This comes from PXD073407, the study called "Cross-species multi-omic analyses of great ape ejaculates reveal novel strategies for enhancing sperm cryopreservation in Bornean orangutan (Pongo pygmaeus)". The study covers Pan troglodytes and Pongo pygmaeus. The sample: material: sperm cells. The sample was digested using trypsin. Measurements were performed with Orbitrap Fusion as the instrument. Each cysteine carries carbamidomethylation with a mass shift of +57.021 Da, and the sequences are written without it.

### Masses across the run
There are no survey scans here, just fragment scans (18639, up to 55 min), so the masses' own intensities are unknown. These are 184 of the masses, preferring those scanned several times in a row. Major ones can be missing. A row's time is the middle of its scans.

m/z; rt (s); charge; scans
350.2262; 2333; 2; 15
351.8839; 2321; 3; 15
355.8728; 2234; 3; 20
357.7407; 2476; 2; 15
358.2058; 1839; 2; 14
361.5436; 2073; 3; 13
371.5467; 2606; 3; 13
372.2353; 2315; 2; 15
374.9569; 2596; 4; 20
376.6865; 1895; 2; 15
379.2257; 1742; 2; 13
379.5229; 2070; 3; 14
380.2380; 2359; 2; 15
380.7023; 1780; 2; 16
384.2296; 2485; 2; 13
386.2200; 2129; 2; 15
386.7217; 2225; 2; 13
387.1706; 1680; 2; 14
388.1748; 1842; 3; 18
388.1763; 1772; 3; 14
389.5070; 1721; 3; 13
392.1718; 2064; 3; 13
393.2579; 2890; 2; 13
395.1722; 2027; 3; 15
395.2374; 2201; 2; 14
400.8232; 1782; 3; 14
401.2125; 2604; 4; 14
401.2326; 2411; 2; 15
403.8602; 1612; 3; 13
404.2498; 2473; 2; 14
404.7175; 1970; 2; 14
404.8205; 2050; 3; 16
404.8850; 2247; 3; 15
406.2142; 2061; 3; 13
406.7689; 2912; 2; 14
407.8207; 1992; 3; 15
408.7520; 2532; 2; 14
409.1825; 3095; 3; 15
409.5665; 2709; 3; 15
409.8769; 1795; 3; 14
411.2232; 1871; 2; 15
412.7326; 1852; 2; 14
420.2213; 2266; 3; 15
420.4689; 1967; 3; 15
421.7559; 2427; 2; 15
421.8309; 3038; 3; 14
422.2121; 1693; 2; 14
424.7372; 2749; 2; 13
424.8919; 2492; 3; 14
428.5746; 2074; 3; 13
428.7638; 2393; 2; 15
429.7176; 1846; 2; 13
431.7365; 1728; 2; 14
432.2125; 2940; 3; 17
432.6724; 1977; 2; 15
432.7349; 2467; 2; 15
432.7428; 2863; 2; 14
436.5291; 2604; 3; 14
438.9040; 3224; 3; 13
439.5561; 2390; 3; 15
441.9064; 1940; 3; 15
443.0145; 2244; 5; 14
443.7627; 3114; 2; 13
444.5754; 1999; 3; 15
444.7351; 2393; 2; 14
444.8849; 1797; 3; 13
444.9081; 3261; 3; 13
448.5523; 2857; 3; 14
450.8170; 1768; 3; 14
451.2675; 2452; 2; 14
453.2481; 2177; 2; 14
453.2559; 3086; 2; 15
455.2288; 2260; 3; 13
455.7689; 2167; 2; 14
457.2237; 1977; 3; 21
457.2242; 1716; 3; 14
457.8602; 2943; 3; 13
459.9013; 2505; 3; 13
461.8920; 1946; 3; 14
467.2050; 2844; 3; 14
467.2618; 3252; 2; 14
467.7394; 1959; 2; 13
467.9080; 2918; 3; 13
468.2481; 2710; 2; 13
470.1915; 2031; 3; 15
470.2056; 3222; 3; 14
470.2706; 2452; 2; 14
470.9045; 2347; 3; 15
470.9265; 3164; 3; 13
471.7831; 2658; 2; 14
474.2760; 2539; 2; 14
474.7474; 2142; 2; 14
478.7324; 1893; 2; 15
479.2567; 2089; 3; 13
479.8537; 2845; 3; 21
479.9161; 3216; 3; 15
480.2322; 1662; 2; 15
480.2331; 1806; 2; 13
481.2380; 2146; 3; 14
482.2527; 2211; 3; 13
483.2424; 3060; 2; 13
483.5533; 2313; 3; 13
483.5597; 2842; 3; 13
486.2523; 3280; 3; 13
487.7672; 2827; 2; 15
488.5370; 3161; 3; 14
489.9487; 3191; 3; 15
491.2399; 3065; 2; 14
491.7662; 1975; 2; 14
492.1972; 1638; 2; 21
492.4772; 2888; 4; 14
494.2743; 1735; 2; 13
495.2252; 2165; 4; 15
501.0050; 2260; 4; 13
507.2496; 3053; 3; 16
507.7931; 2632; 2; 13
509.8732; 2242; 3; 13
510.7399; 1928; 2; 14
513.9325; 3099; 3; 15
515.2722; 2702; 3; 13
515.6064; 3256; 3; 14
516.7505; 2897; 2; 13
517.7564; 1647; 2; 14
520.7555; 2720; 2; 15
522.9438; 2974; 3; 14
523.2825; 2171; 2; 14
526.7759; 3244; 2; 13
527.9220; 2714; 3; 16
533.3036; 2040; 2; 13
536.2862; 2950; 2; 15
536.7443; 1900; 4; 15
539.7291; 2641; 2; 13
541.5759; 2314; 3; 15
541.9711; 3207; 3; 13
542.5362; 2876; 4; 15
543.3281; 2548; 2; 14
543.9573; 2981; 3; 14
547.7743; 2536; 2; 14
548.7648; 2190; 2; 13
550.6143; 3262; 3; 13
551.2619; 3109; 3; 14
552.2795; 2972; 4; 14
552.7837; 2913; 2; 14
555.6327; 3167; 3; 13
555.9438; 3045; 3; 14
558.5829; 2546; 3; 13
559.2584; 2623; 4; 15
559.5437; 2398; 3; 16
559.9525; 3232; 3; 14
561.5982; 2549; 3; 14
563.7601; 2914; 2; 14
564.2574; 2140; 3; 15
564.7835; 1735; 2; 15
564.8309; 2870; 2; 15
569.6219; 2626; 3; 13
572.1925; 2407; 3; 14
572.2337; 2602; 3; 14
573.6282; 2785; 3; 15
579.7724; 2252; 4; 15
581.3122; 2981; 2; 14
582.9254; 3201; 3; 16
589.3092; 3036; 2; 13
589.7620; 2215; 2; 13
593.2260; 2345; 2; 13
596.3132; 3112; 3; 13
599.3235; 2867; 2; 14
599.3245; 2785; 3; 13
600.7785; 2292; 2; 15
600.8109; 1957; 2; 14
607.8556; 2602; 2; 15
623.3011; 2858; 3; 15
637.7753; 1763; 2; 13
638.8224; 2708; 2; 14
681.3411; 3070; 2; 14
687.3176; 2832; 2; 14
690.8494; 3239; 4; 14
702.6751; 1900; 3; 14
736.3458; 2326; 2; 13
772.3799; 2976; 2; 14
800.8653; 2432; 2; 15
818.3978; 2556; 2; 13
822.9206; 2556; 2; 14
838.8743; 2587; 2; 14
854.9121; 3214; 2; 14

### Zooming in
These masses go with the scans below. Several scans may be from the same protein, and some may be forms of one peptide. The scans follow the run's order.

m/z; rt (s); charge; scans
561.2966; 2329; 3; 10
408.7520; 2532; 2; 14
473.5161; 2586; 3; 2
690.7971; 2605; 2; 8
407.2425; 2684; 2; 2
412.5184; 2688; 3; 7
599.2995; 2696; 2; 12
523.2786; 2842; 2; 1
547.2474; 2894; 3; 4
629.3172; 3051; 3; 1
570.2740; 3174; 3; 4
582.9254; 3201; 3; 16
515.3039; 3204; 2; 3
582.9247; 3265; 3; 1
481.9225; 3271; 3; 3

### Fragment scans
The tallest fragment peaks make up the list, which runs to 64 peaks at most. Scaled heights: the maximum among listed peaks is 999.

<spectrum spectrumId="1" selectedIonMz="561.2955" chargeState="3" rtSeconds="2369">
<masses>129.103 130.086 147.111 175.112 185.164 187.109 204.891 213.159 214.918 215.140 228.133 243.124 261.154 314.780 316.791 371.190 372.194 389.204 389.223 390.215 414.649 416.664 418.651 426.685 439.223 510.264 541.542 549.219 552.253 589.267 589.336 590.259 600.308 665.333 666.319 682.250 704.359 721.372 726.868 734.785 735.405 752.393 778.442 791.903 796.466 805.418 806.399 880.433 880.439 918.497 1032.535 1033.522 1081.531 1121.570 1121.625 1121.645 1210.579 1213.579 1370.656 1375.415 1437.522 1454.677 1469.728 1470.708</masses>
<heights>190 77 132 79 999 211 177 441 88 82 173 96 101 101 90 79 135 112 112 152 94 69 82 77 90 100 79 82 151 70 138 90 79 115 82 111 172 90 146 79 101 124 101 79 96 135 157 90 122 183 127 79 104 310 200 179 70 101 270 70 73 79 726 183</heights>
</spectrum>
Interpreted peaks:
| m/z | ion |
|---|---|
| 129.103 | y1-H2O |
| 130.086 | y1-NH3 |
| 147.111 | y1 |
| 185.164 | a2 |
| 187.109 | VS internal |
| 213.159 | b2 |
| 215.140 | LT internal |
| 228.133 | NL internal |
| 261.154 | y2 |
| 372.194 | y3-NH3 |
| 589.336 | y5 |
| 704.359 | y6 |
| 726.868 | y13-NH3 2+ |
| 791.903 | y14 2+ |
| 805.418 | y7 |
| 918.497 | y8 |
| 1032.535 | y9 |
| 1370.656 | y12 |
| 1469.728 | y13 |
ID: VIVSNHNLTDTVQNK
Assignment confidence: confident, 99%

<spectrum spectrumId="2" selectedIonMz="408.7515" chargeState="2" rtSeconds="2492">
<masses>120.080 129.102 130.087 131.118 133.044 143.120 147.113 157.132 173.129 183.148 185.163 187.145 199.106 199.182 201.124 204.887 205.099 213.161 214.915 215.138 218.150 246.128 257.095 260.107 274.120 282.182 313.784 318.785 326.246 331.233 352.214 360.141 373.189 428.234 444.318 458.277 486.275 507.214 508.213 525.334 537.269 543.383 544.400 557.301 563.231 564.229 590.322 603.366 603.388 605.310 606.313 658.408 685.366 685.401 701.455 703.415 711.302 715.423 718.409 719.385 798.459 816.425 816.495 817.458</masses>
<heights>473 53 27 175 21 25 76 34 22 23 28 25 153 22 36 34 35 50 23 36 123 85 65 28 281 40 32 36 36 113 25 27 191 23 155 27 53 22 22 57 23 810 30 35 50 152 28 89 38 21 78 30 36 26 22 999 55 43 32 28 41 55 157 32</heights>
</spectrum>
Interpreted peaks:
| m/z | ion |
|---|---|
| 129.102 | y1-H2O |
| 130.087 | y1-NH3 |
| 133.044 | imm C(cam) |
| 147.113 | y1 |
| 185.163 | VI-CO internal |
| 201.124 | y2-NH3 |
| 213.161 | VI internal |
| 218.150 | y2 |
| 246.128 | a2 |
| 260.107 | CV internal |
| 274.120 | b2 |
| 326.246 | VII internal |
| 331.233 | y3 |
| 352.214 | y6 2+ |
| 373.189 | b3 |
| 444.318 | y4 |
| 458.277 | a4 |
| 486.275 | b4 |
| 543.383 | y5 |
| 703.415 | y6 |
| 816.495 | precursor |
ID: LCVIIAK
Assignment confidence: confident, 99%

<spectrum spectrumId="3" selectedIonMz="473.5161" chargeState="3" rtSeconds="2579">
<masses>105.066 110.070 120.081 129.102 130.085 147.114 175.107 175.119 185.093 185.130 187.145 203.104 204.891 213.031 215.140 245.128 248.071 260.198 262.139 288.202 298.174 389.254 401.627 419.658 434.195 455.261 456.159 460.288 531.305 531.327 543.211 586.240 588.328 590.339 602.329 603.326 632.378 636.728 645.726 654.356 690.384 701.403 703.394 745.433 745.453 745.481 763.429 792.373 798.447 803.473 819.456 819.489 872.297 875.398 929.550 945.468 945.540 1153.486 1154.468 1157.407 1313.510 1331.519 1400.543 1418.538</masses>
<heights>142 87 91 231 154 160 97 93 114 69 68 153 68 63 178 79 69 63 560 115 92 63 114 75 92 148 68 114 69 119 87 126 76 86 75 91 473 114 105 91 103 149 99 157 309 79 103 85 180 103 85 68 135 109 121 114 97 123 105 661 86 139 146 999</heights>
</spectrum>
Interpreted peaks:
| m/z | ion |
|---|---|
| 129.102 | y1-H2O |
| 130.085 | y1-NH3 |
| 147.114 | y1 |
| 248.071 | b2 |
| 262.139 | y2 |
| 434.195 | y4 |
| 586.240 | y11 2+ |
| 872.297 | b8 |
| 1153.486 | y11-H2O |
| 1154.468 | y11-NH3 |
| 1157.407 | b11 |
| 1313.510 | y12-H2O |
| 1331.519 | y12 |
ID: SCDASLAELGDDK with a calcium ion in place of two protons (+37.947 Da); the site is not settled
Assignment confidence: tentative, 40%

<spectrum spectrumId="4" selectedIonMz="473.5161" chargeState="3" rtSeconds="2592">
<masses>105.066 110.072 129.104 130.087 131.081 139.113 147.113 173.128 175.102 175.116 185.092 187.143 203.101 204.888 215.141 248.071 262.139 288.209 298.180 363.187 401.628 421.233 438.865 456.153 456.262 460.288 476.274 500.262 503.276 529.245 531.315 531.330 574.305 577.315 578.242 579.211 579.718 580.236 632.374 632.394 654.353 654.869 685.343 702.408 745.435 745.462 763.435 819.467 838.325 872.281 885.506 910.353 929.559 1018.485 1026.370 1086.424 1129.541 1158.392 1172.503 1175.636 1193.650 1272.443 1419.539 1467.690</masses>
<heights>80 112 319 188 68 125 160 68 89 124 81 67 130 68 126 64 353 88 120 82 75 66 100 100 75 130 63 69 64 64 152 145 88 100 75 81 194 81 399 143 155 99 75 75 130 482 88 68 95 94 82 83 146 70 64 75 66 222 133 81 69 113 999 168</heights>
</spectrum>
Interpreted peaks:
| m/z | ion |
|---|---|
| 129.104 | y1-H2O |
| 130.087 | y1-NH3 |
| 147.113 | y1 |
| 248.071 | b2 |
| 262.139 | y2 |
| 872.281 | b8 |
| 1272.443 | b12 |
ID: SCDASLAELGDDK with a calcium ion in place of two protons (+37.947 Da) (unlocalised)
Assignment confidence: tentative, 40%

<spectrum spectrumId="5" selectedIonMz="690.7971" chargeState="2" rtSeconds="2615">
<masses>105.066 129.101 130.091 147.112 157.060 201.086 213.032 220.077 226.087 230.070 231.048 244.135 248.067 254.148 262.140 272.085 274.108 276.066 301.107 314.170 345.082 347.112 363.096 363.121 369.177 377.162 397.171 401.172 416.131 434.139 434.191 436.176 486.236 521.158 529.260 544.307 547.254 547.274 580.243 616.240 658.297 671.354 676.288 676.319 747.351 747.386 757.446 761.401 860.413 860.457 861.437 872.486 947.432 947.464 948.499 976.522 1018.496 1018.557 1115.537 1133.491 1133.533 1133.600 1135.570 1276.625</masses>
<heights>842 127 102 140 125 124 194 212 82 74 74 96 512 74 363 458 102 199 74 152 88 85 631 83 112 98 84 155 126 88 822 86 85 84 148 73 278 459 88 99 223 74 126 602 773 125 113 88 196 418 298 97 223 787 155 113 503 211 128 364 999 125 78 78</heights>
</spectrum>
Interpreted peaks:
| m/z | ion |
|---|---|
| 129.101 | y1-H2O |
| 147.112 | y1 |
| 201.086 | AE internal |
| 220.077 | a2 |
| 248.067 | b2 |
| 262.140 | y2 |
| 276.066 | CD internal |
| 314.170 | LAE internal |
| 345.082 | b3-H2O |
| 363.096 | b3 |
| 377.162 | y3 |
| 416.131 | b4-H2O |
| 434.139 | b4 |
| 434.191 | y4 |
| 521.158 | b5 |
| 529.260 | y5-H2O |
| 547.274 | y5 |
| 616.240 | b6-H2O |
| 658.297 | y6-H2O |
| 676.319 | y6 |
| 747.351 | y7 |
| 947.432 | b9 |
| 947.464 | y9 |
| 1018.496 | y10 |
| 1115.537 | y11-H2O |
| 1133.533 | y11 |
ID: SCDASLAELGDDK
Assignment confidence: confident, 99%

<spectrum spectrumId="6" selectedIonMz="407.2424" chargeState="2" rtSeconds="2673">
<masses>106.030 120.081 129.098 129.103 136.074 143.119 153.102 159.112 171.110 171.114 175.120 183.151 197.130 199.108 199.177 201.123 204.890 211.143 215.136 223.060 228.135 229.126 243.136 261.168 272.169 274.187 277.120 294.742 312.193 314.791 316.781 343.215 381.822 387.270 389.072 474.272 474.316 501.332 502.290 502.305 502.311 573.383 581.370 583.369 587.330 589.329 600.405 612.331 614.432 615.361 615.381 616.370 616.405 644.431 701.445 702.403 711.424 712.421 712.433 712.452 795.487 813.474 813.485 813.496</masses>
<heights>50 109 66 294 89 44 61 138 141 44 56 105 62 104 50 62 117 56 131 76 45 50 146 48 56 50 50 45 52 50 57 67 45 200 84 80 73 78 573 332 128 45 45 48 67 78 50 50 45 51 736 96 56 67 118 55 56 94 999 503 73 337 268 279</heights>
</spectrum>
Interpreted peaks:
| m/z | ion |
|---|---|
| 171.114 | a2 |
| 175.120 | y1 |
| 199.108 | b2 |
| 243.136 | y4-NH3 2+ |
| 274.187 | y2 |
| 312.193 | b3 |
| 387.270 | y3 |
| 615.381 | y5 |
| 712.433 | y6 |
| 813.485 | precursor |
ID: TPLDLVR
Assignment confidence: confident, 99%

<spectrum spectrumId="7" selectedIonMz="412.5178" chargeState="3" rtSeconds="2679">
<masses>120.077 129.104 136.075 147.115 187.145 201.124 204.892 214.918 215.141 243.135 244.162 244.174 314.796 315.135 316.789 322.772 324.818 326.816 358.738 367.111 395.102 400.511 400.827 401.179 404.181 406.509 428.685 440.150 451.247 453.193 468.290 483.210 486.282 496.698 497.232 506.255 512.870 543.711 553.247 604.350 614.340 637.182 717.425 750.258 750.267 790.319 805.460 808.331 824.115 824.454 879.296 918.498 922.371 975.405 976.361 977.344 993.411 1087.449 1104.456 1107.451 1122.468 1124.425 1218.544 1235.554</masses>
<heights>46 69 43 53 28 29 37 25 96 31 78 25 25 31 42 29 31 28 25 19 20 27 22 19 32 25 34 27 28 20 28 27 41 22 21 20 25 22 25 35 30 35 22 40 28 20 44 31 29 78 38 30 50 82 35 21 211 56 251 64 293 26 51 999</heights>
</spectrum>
Interpreted peaks:
| m/z | ion |
|---|---|
| 147.115 | y1 |
| 215.141 | a2 |
| 243.135 | b2 |
| 244.162 | y2 |
| 406.509 | precursor-H2O 3+ |
| 468.290 | y4-H2O |
| 486.282 | y4 |
| 750.258 | b7 |
| 879.296 | b8 |
| 922.371 | y8 |
| 975.405 | y9-H2O |
| 993.411 | y9 |
| 1104.456 | y10-H2O |
| 1122.468 | y10 |
ID: LEAPDADELPK + a calcium ion in place of two protons (+37.947 Da) (site open)
Assignment confidence: fairly confident, 90%

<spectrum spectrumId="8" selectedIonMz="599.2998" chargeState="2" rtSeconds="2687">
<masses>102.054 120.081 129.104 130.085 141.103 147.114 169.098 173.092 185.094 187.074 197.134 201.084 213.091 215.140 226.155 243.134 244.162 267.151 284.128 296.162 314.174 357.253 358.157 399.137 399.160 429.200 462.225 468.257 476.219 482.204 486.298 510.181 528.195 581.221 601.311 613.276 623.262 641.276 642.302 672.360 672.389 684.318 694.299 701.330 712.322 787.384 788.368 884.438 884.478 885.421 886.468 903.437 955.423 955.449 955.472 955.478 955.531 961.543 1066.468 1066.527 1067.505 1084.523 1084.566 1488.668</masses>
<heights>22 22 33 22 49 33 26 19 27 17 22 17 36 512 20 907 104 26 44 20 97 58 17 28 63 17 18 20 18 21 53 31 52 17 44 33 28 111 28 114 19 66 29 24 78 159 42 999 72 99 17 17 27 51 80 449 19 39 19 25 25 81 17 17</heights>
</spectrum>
Relative to scan 7, the neutral mass is about 37.95 Da lighter. The peaks in common include scan 7's b2, y1 and y2. Shifted by that mass: scan 7's b7 to 712.322, y8 to 884.438, y9 to 955.472, y10 to 1084.523.
Interpreted peaks:
| m/z | ion |
|---|---|
| 102.054 | imm E |
| 129.104 | y1-H2O |
| 130.085 | y1-NH3 |
| 141.103 | AP-CO internal |
| 147.114 | y1 |
| 169.098 | AP internal |
| 187.074 | DA internal |
| 215.140 | a2 |
| 226.155 | y2-H2O |
| 243.134 | b2 |
| 244.162 | y2 |
| 284.128 | APD internal |
| 296.162 | b3-H2O |
| 314.174 | b3 |
| 357.253 | y3 |
| 429.200 | ADEL internal |
| 486.298 | y4 |
| 528.195 | PDADE internal |
| 601.311 | y5 |
| 672.360 | y6 |
| 694.299 | b7-H2O |
| 712.322 | b7 |
| 787.384 | y7 |
| 884.438 | y8 |
| 955.472 | y9 |
| 1066.527 | y10-H2O |
| 1067.505 | y10-NH3 |
| 1084.523 | y10 |
ID: LEAPDADELPK
Assignment confidence: confident, 99%

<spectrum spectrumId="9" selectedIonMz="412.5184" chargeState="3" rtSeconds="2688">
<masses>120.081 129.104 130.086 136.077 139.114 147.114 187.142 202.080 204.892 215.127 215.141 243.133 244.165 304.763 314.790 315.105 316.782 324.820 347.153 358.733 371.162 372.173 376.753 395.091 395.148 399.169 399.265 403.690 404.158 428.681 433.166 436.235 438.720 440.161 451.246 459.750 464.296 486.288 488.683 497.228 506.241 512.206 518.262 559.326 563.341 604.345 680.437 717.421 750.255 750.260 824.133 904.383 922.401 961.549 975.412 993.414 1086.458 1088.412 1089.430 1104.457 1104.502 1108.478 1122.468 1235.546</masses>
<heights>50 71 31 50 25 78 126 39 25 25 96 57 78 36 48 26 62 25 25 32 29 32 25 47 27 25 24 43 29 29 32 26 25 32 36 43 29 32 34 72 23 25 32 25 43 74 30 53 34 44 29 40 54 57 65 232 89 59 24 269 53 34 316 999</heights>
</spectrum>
Same precursor as scan 7 and at about the same time. A modification may sit on another residue here, which would move the fragments between the two sites. The peaks in common include scan 7's b2, b7, y1, y2, y4, y9 and y10.
Interpreted peaks:
| m/z | ion |
|---|---|
| 129.104 | y1-H2O |
| 130.086 | y1-NH3 |
| 147.114 | y1 |
| 215.141 | a2 |
| 243.133 | b2 |
| 244.165 | y2 |
| 404.158 | y7-H2O 2+ |
| 486.288 | y4 |
| 750.260 | b7 |
| 904.383 | y8-H2O |
| 922.401 | y8 |
| 975.412 | y9-H2O |
| 993.414 | y9 |
| 1089.430 | b10 |
| 1104.457 | y10-H2O |
| 1122.468 | y10 |
| 1235.546 | precursor |
ID: LEAPDADELPK with a calcium ion in place of two protons (+37.947 Da); the site is not settled
Assignment confidence: fairly confident, 90%

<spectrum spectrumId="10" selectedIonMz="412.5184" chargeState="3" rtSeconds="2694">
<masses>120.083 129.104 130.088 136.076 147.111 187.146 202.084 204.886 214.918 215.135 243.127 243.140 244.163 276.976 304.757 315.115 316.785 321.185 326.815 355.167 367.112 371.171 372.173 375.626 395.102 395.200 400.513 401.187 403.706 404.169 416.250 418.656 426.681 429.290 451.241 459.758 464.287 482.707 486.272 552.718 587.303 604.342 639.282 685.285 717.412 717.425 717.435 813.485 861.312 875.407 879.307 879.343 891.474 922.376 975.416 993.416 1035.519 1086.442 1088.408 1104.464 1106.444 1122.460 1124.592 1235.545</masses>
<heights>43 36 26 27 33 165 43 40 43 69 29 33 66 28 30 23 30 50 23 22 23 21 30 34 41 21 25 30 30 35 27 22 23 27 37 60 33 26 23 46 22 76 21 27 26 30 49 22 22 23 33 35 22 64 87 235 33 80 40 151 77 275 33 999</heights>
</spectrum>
The same precursor as scan 9 and at about the same time. The peaks in common include scan 9's y1, y2, y9 and y10.
Interpreted peaks:
| m/z | ion |
|---|---|
| 130.088 | y1-NH3 |
| 147.111 | y1 |
| 215.135 | a2 |
| 244.163 | y2 |
| 404.169 | y7-H2O 2+ |
| 552.718 | y10-H2O 2+ |
| 879.307 | b8 |
| 922.376 | y8 |
| 975.416 | y9-H2O |
| 993.416 | y9 |
| 1104.464 | y10-H2O |
| 1122.460 | y10 |
| 1235.545 | precursor |
ID: LEAPDADELPK + a calcium ion in place of two protons (+37.947 Da) (site open)
Assignment confidence: fairly confident, 90%

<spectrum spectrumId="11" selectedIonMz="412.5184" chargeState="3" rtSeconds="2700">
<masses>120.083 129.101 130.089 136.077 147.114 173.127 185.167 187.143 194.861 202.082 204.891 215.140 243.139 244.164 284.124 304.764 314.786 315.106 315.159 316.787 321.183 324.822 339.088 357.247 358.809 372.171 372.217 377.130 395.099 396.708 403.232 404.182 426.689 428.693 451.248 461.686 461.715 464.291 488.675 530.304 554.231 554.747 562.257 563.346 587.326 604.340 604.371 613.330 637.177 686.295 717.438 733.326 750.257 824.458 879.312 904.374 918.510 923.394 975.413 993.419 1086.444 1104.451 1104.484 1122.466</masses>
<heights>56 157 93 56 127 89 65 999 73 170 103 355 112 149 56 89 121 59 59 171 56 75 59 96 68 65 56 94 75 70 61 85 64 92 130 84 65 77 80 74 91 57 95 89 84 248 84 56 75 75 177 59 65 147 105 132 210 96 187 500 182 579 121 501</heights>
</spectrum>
The same precursor as scan 9 and at about the same time. A modification may sit on another residue here, which would move the fragments between the two sites. Recurring here: scan 9's b2, b7, y1, y2, y9 and y10.
Interpreted peaks:
| m/z | ion |
|---|---|
| 129.101 | y1-H2O |
| 130.089 | y1-NH3 |
| 147.114 | y1 |
| 215.140 | a2 |
| 243.139 | b2 |
| 244.164 | y2 |
| 357.247 | y3 |
| 461.686 | y8 2+ |
| 750.257 | b7 |
| 879.312 | b8 |
| 904.374 | y8-H2O |
| 975.413 | y9-H2O |
| 993.419 | y9 |
| 1104.451 | y10-H2O |
| 1122.466 | y10 |
ID: LEAPDADELPK and a calcium ion in place of two protons (+37.947 Da), position not fixed by the fragments
Assignment confidence: fairly confident, 90%

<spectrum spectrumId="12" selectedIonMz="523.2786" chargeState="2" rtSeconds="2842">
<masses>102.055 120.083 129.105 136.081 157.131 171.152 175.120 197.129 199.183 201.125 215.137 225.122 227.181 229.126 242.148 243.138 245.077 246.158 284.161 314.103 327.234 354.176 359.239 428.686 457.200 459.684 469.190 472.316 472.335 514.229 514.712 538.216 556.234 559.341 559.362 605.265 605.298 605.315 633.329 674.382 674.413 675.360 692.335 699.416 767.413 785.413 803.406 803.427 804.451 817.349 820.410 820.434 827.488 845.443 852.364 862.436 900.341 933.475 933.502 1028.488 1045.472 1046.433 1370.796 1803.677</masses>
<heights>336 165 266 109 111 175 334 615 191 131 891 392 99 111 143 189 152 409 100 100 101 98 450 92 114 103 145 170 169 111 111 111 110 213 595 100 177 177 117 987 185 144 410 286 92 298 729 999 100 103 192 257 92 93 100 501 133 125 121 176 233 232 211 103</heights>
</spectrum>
Interpreted peaks:
| m/z | ion |
|---|---|
| 102.055 | a1 |
| 175.120 | y1 |
| 201.125 | SL internal |
| 215.137 | a2 |
| 225.122 | b2-H2O |
| 229.126 | y2-NH3 |
| 243.138 | b2 |
| 245.077 | ED internal |
| 246.158 | y2 |
| 359.239 | y3 |
| 469.190 | b4-H2O |
| 472.316 | y4 |
| 556.234 | b5-H2O |
| 559.362 | y5 |
| 674.382 | y6 |
| 785.413 | y7-H2O |
| 803.427 | y7 |
ID: ELEDSLLAR
Assignment confidence: confident, 99%

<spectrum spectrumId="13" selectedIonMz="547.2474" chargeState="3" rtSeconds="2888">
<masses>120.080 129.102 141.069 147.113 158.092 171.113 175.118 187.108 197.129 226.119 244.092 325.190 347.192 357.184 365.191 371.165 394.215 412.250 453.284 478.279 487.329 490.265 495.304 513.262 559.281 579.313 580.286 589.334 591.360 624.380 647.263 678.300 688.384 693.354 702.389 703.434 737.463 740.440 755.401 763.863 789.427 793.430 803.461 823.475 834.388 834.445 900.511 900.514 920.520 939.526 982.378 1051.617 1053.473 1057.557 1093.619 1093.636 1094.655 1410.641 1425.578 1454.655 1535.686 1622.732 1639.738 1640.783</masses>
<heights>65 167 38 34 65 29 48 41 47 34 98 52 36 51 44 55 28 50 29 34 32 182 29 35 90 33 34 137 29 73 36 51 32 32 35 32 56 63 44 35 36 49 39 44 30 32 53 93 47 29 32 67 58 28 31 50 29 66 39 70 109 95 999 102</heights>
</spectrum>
Interpreted peaks:
| m/z | ion |
|---|---|
| 120.080 | imm F |
| 158.092 | a2 |
| 175.118 | y1 |
| 559.281 | y5 |
| 678.300 | y12 2+ |
| 755.401 | y7 |
| 982.378 | b9 |
| 1454.655 | y13 |
| 1639.738 | precursor |
ID: NAVTQEFGPVPDTAR, carrying a calcium ion in place of two protons (+37.947 Da) at an undetermined site
Assignment confidence: tentative, 40%

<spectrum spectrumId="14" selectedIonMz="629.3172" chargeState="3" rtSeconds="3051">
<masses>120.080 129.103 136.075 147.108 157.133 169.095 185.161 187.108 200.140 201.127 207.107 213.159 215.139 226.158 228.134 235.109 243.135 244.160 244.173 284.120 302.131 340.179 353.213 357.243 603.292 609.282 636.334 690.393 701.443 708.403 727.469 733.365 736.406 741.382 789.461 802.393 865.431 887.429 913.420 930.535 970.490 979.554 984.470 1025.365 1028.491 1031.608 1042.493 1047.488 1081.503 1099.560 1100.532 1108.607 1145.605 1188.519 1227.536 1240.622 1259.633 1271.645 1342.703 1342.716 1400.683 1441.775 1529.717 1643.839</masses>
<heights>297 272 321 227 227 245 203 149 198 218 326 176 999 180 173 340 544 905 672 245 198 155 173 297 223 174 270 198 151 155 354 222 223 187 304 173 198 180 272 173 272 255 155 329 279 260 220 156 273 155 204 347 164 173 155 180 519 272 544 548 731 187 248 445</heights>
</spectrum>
Interpreted peaks:
| m/z | ion |
|---|---|
| 129.103 | y1-H2O |
| 136.075 | imm Y |
| 215.139 | a2 |
| 243.135 | b2 |
| 357.243 | y3 |
| 636.334 | y11 2+ |
| 727.469 | y7 |
| 979.554 | y9 |
| 1108.607 | y10 |
| 1271.645 | y11 |
| 1342.703 | y12 |
| 1441.775 | y13 |
| 1529.717 | b14 |
| 1643.839 | y15 |
ID: LEDSVAYEDHGITVLPK
Assignment confidence: confident, 99%

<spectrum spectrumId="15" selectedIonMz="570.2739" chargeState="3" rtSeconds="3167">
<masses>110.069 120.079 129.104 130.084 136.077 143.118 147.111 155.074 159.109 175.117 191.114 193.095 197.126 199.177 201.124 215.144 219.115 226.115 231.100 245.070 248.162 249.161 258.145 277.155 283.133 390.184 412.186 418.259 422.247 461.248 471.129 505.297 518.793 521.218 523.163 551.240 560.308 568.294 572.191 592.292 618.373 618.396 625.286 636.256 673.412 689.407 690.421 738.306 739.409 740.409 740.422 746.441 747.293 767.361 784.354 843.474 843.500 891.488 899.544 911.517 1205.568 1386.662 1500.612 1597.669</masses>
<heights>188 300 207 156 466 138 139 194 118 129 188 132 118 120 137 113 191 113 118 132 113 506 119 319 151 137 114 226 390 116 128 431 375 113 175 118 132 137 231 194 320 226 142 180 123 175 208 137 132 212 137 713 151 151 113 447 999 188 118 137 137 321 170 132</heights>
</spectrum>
Interpreted peaks:
| m/z | ion |
|---|---|
| 130.084 | y1-NH3 |
| 136.077 | imm Y |
| 147.111 | y1 |
| 201.124 | y4-NH3 2+ |
| 226.115 | PGA internal |
| 248.162 | y2 |
| 249.161 | a2 |
| 258.145 | LSG internal |
| 277.155 | b2 |
| 418.259 | y4 |
| 422.247 | y9 2+ |
| 505.297 | y5 |
| 521.218 | b4 |
| 523.163 | YEDD internal |
| 618.373 | y6 |
| 636.256 | b5 |
| 689.407 | y7 |
| 746.441 | y8 |
| 747.293 | b6-H2O |
| 843.500 | y9 |
ID: LYEDDETPGALSGLTK
Assignment confidence: confident, 99%

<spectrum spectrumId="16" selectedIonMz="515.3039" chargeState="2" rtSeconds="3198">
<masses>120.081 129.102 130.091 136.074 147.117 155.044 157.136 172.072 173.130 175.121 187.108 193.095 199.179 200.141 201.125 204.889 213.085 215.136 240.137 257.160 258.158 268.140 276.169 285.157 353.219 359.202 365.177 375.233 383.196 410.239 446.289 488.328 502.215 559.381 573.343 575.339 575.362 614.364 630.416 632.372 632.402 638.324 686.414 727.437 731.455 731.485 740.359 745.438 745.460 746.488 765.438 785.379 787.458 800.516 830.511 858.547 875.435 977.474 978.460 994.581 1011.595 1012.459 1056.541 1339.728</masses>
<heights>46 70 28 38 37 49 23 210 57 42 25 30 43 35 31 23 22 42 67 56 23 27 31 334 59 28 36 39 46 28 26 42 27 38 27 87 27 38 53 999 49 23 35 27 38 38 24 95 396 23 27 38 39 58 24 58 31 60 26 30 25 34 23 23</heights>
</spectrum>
Interpreted peaks:
| m/z | ion |
|---|---|
| 155.044 | b2-NH3 |
| 172.072 | b2 |
| 173.130 | SL-CO internal |
| 175.121 | y1 |
| 201.125 | SL internal |
| 257.160 | a3 |
| 258.158 | y2-H2O |
| 276.169 | y2 |
| 285.157 | b3 |
| 375.233 | y3 |
| 488.328 | y4 |
| 575.362 | y5 |
| 614.364 | y6-H2O |
| 632.372 | y6 |
| 727.437 | y7-H2O |
| 745.460 | y7 |
| 858.547 | y8 |
ID: GNLLGSLVTR
Assignment confidence: confident, 99%

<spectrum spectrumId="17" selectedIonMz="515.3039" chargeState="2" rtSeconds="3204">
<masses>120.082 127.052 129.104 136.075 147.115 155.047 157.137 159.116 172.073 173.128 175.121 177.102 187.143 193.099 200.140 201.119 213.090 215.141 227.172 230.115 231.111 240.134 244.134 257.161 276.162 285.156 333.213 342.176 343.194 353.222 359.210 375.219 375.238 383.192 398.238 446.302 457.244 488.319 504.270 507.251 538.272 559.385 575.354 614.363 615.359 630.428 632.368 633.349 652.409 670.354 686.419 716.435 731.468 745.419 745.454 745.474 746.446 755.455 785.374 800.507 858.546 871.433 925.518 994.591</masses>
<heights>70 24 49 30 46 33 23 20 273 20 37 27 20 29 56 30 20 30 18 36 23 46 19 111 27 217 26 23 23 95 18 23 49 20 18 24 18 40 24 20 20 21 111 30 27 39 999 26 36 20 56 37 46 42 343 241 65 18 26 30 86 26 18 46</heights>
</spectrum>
The same precursor as scan 16 and at about the same time. Recurring here: that scan's y1, y2, y3, y4, y5, y6, y7 and y8.
Interpreted peaks:
| m/z | ion |
|---|---|
| 155.047 | b2-NH3 |
| 172.073 | b2 |
| 175.121 | y1 |
| 257.161 | a3 |
| 276.162 | y2 |
| 285.156 | b3 |
| 375.238 | y3 |
| 398.238 | b4 |
| 488.319 | y4 |
| 575.354 | y5 |
| 614.363 | y6-H2O |
| 632.368 | y6 |
| 745.454 | y7 |
| 858.546 | y8 |
ID: GNLLGSLVTR
Assignment confidence: confident, 99%

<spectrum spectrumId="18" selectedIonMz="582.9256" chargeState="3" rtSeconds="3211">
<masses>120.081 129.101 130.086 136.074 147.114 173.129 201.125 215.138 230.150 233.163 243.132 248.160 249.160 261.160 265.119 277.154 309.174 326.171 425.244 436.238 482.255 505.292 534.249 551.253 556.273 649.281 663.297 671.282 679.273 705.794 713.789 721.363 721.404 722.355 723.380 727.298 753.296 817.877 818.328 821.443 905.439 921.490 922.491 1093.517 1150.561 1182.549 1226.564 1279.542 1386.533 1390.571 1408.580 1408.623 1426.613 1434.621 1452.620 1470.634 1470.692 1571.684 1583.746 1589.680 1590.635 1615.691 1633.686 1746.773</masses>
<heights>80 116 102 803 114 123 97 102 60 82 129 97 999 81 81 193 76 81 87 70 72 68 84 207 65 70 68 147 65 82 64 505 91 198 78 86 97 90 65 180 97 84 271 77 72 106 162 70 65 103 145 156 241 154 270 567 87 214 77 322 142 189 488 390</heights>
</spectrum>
Compared with scan 15, the neutral mass is about 37.96 Da heavier. Recurring here: scan 15's b2, y1, y2 and y5.
Interpreted peaks:
| m/z | ion |
|---|---|
| 129.101 | y1-H2O |
| 130.086 | y1-NH3 |
| 136.074 | imm Y |
| 147.114 | y1 |
| 201.125 | y4-NH3 2+ |
| 215.138 | LT internal |
| 230.150 | y2-H2O |
| 248.160 | y2 |
| 249.160 | a2 |
| 277.154 | b2 |
| 505.292 | y5 |
| 556.273 | y11 2+ |
| 727.298 | y14-NH3 2+ |
| 1093.517 | y11-H2O |
| 1226.564 | y12 |
| 1386.533 | b13 |
| 1452.620 | y14-H2O |
| 1470.634 | y14 |
| 1615.691 | y15-H2O |
| 1633.686 | y15 |
| 1746.773 | precursor |
ID: LYEDDETPGALSGLTK, carrying a calcium ion in place of two protons (+37.947 Da) at an undetermined site
Assignment confidence: fairly confident, 90%

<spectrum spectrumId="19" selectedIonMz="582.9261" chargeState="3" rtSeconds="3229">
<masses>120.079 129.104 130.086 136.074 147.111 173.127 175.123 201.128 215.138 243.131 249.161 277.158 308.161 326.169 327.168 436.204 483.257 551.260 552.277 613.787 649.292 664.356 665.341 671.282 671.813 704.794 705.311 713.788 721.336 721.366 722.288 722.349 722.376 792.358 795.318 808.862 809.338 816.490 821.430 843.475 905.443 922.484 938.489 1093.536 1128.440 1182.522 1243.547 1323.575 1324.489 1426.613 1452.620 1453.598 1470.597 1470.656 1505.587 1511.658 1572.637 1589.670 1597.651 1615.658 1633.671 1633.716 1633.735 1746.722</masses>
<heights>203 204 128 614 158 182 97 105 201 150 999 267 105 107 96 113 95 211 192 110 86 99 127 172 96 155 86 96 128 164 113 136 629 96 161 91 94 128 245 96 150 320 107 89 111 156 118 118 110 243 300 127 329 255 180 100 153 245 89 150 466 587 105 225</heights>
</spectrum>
Interpreted peaks: -
ID: no peptide assigned

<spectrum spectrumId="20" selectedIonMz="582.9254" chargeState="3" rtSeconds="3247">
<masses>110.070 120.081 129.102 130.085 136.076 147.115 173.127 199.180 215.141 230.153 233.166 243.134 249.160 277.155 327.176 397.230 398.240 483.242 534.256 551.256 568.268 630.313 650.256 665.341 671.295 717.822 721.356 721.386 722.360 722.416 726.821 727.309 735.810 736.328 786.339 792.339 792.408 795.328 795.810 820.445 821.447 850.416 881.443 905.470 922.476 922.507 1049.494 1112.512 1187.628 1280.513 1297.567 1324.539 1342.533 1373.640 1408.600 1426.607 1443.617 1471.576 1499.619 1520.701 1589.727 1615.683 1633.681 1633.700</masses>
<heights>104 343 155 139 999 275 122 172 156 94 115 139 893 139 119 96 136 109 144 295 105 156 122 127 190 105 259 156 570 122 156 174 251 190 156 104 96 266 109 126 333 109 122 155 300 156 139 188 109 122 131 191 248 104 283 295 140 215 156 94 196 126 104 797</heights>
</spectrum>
Interpreted peaks: -
ID: none found

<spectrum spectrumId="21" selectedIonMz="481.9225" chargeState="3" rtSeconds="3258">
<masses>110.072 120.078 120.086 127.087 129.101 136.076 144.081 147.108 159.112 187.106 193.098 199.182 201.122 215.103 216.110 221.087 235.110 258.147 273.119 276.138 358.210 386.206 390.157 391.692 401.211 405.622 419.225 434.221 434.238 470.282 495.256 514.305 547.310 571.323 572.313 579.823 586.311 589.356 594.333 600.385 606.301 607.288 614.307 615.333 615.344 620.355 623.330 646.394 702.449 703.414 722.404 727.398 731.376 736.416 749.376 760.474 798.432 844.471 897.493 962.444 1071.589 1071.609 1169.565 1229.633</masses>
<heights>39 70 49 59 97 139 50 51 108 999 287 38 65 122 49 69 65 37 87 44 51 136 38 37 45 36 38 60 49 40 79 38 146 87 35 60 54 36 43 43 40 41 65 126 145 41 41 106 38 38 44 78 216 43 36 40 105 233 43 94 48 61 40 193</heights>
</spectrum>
Interpreted peaks:
| m/z | ion |
|---|---|
| 110.072 | imm H |
| 129.101 | y1-H2O |
| 187.106 | a2 |
| 215.103 | b2 |
| 258.147 | a3 |
| 273.119 | ASN internal |
| 386.206 | ASNL internal |
| 470.282 | y8-H2O 2+ |
| 495.256 | y4 |
| 579.823 | y10 2+ |
| 594.333 | y5 |
| 615.333 | y11 2+ |
| 731.376 | y6 |
| 844.471 | y7 |
| 1071.589 | y9 |
ID: DVASNLIHVNFSK
Assignment confidence: confident, 99%

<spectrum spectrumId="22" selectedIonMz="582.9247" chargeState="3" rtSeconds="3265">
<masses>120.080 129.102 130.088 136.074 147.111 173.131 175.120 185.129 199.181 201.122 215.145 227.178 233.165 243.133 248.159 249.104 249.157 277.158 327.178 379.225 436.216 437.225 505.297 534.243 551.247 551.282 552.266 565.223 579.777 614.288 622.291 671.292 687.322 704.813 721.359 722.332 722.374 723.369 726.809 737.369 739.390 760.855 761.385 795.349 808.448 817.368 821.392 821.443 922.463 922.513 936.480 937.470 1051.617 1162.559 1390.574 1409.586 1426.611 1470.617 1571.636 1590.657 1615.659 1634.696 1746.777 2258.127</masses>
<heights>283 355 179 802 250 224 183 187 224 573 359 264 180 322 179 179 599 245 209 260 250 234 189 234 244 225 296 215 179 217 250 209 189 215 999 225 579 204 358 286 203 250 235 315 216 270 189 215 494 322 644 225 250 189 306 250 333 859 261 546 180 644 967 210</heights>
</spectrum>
Interpreted peaks:
| m/z | ion |
|---|---|
| 129.102 | y1-H2O |
| 130.088 | y1-NH3 |
| 136.074 | imm Y |
| 147.111 | y1 |
| 201.122 | y4-NH3 2+ |
| 248.159 | y2 |
| 249.157 | a2 |
| 277.158 | b2 |
| 505.297 | y5 |
| 671.292 | y13 2+ |
| 726.809 | y14-H2O 2+ |
| 817.368 | y15 2+ |
| 1470.617 | y14 |
| 1615.659 | y15-H2O |
| 1746.777 | precursor |
ID: LYEDDETPGALSGLTK and a potassium ion in place of a proton (+37.956 Da), position not fixed by the fragments
Assignment confidence: doubtful, 35%

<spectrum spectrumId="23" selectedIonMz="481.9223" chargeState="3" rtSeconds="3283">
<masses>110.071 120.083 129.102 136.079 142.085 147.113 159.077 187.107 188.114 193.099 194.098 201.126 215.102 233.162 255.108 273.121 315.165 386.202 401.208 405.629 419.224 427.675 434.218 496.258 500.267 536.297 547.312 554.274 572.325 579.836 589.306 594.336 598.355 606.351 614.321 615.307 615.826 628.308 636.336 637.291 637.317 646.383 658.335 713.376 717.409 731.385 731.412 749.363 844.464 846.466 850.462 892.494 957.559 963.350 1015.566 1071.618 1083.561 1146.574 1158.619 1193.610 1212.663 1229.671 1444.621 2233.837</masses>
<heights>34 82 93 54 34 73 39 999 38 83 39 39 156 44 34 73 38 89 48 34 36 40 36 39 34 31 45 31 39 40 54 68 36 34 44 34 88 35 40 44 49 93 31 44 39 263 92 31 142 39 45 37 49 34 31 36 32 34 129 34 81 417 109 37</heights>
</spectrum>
The same precursor as scan 21 and at about the same time. The peaks in common include that scan's b2, y5, y6 and y7.
Interpreted peaks:
| m/z | ion |
|---|---|
| 110.071 | imm H |
| 120.083 | imm F |
| 129.102 | y1-H2O |
| 147.113 | y1 |
| 159.077 | AS internal |
| 187.107 | a2 |
| 215.102 | b2 |
| 255.108 | ASN-H2O internal |
| 273.121 | ASN internal |
| 315.165 | SNL internal |
| 386.202 | ASNL internal |
| 536.297 | y9 2+ |
| 594.336 | y5 |
| 713.376 | b7 |
| 731.385 | y6 |
| 844.464 | y7 |
| 957.559 | y8 |
| 1158.619 | y10 |
| 1193.610 | b11-NH3 |
| 1229.671 | y11 |
ID: DVASNLIHVNFSK
Assignment confidence: confident, 99%

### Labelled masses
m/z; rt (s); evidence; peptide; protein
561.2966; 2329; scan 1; VIVSNHNLTDTVQNK; AKAP3
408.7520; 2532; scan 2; LCVIIAK; AKAP3
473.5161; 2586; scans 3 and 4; SCDASLAELGDDK, carrying a calcium ion in place of two protons (+37.947 Da) at an undetermined site (only a guess); AKAP3, if the peptide is right
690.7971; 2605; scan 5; SCDASLAELGDDK; AKAP3
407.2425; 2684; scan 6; TPLDLVR; DNAH17
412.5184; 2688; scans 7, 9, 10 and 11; LEAPDADELPK + a calcium ion in place of two protons (+37.947 Da) (site open); Aconitate hydratase, mitochondrial (A0A2J8LN43)
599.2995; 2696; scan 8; LEAPDADELPK; Aconitate hydratase, mitochondrial (A0A2J8LN43)
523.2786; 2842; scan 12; ELEDSLLAR; DNAH17
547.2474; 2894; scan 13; NAVTQEFGPVPDTAR and a calcium ion in place of two protons (+37.947 Da), position not fixed by the fragments (only a guess); Aconitate hydratase, mitochondrial (A0A2J8LN43), if the peptide is right
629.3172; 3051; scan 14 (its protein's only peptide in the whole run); LEDSVAYEDHGITVLPK; AQP7 isoform 4 (A0A2J8QSZ6) (rests on one peptide)
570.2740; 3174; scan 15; LYEDDETPGALSGLTK; AKAP3
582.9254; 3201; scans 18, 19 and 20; LYEDDETPGALSGLTK plus a calcium ion in place of two protons (+37.947 Da), site not determined; AKAP3
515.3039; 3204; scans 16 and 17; GNLLGSLVTR; DNAH17
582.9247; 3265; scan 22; LYEDDETPGALSGLTK with a potassium ion in place of a proton (+37.956 Da) (unlocalised) (only a guess); AKAP3, if the peptide is right
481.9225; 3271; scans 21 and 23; DVASNLIHVNFSK; DNAH17

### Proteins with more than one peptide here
- Scans 1, 2, 5, 15 and 18: 4 peptides of AKAP3 isoform 1 (AKAP3, A0A6D2XEQ1). These scans cover residues 640-655, 680-699 and 762-776 of its 858 residues. Scans 3, 4 and 22 may belong here too.
- Scans 6, 12, 16, 17, 21 and 23: 4 peptides of Dynein axonemal heavy chain 17 (DNAH17, A0A2I3TJ66). These scans cover residues 450-459, 664-676, 2676-2682 and 3594-3602 of its 4462 residues.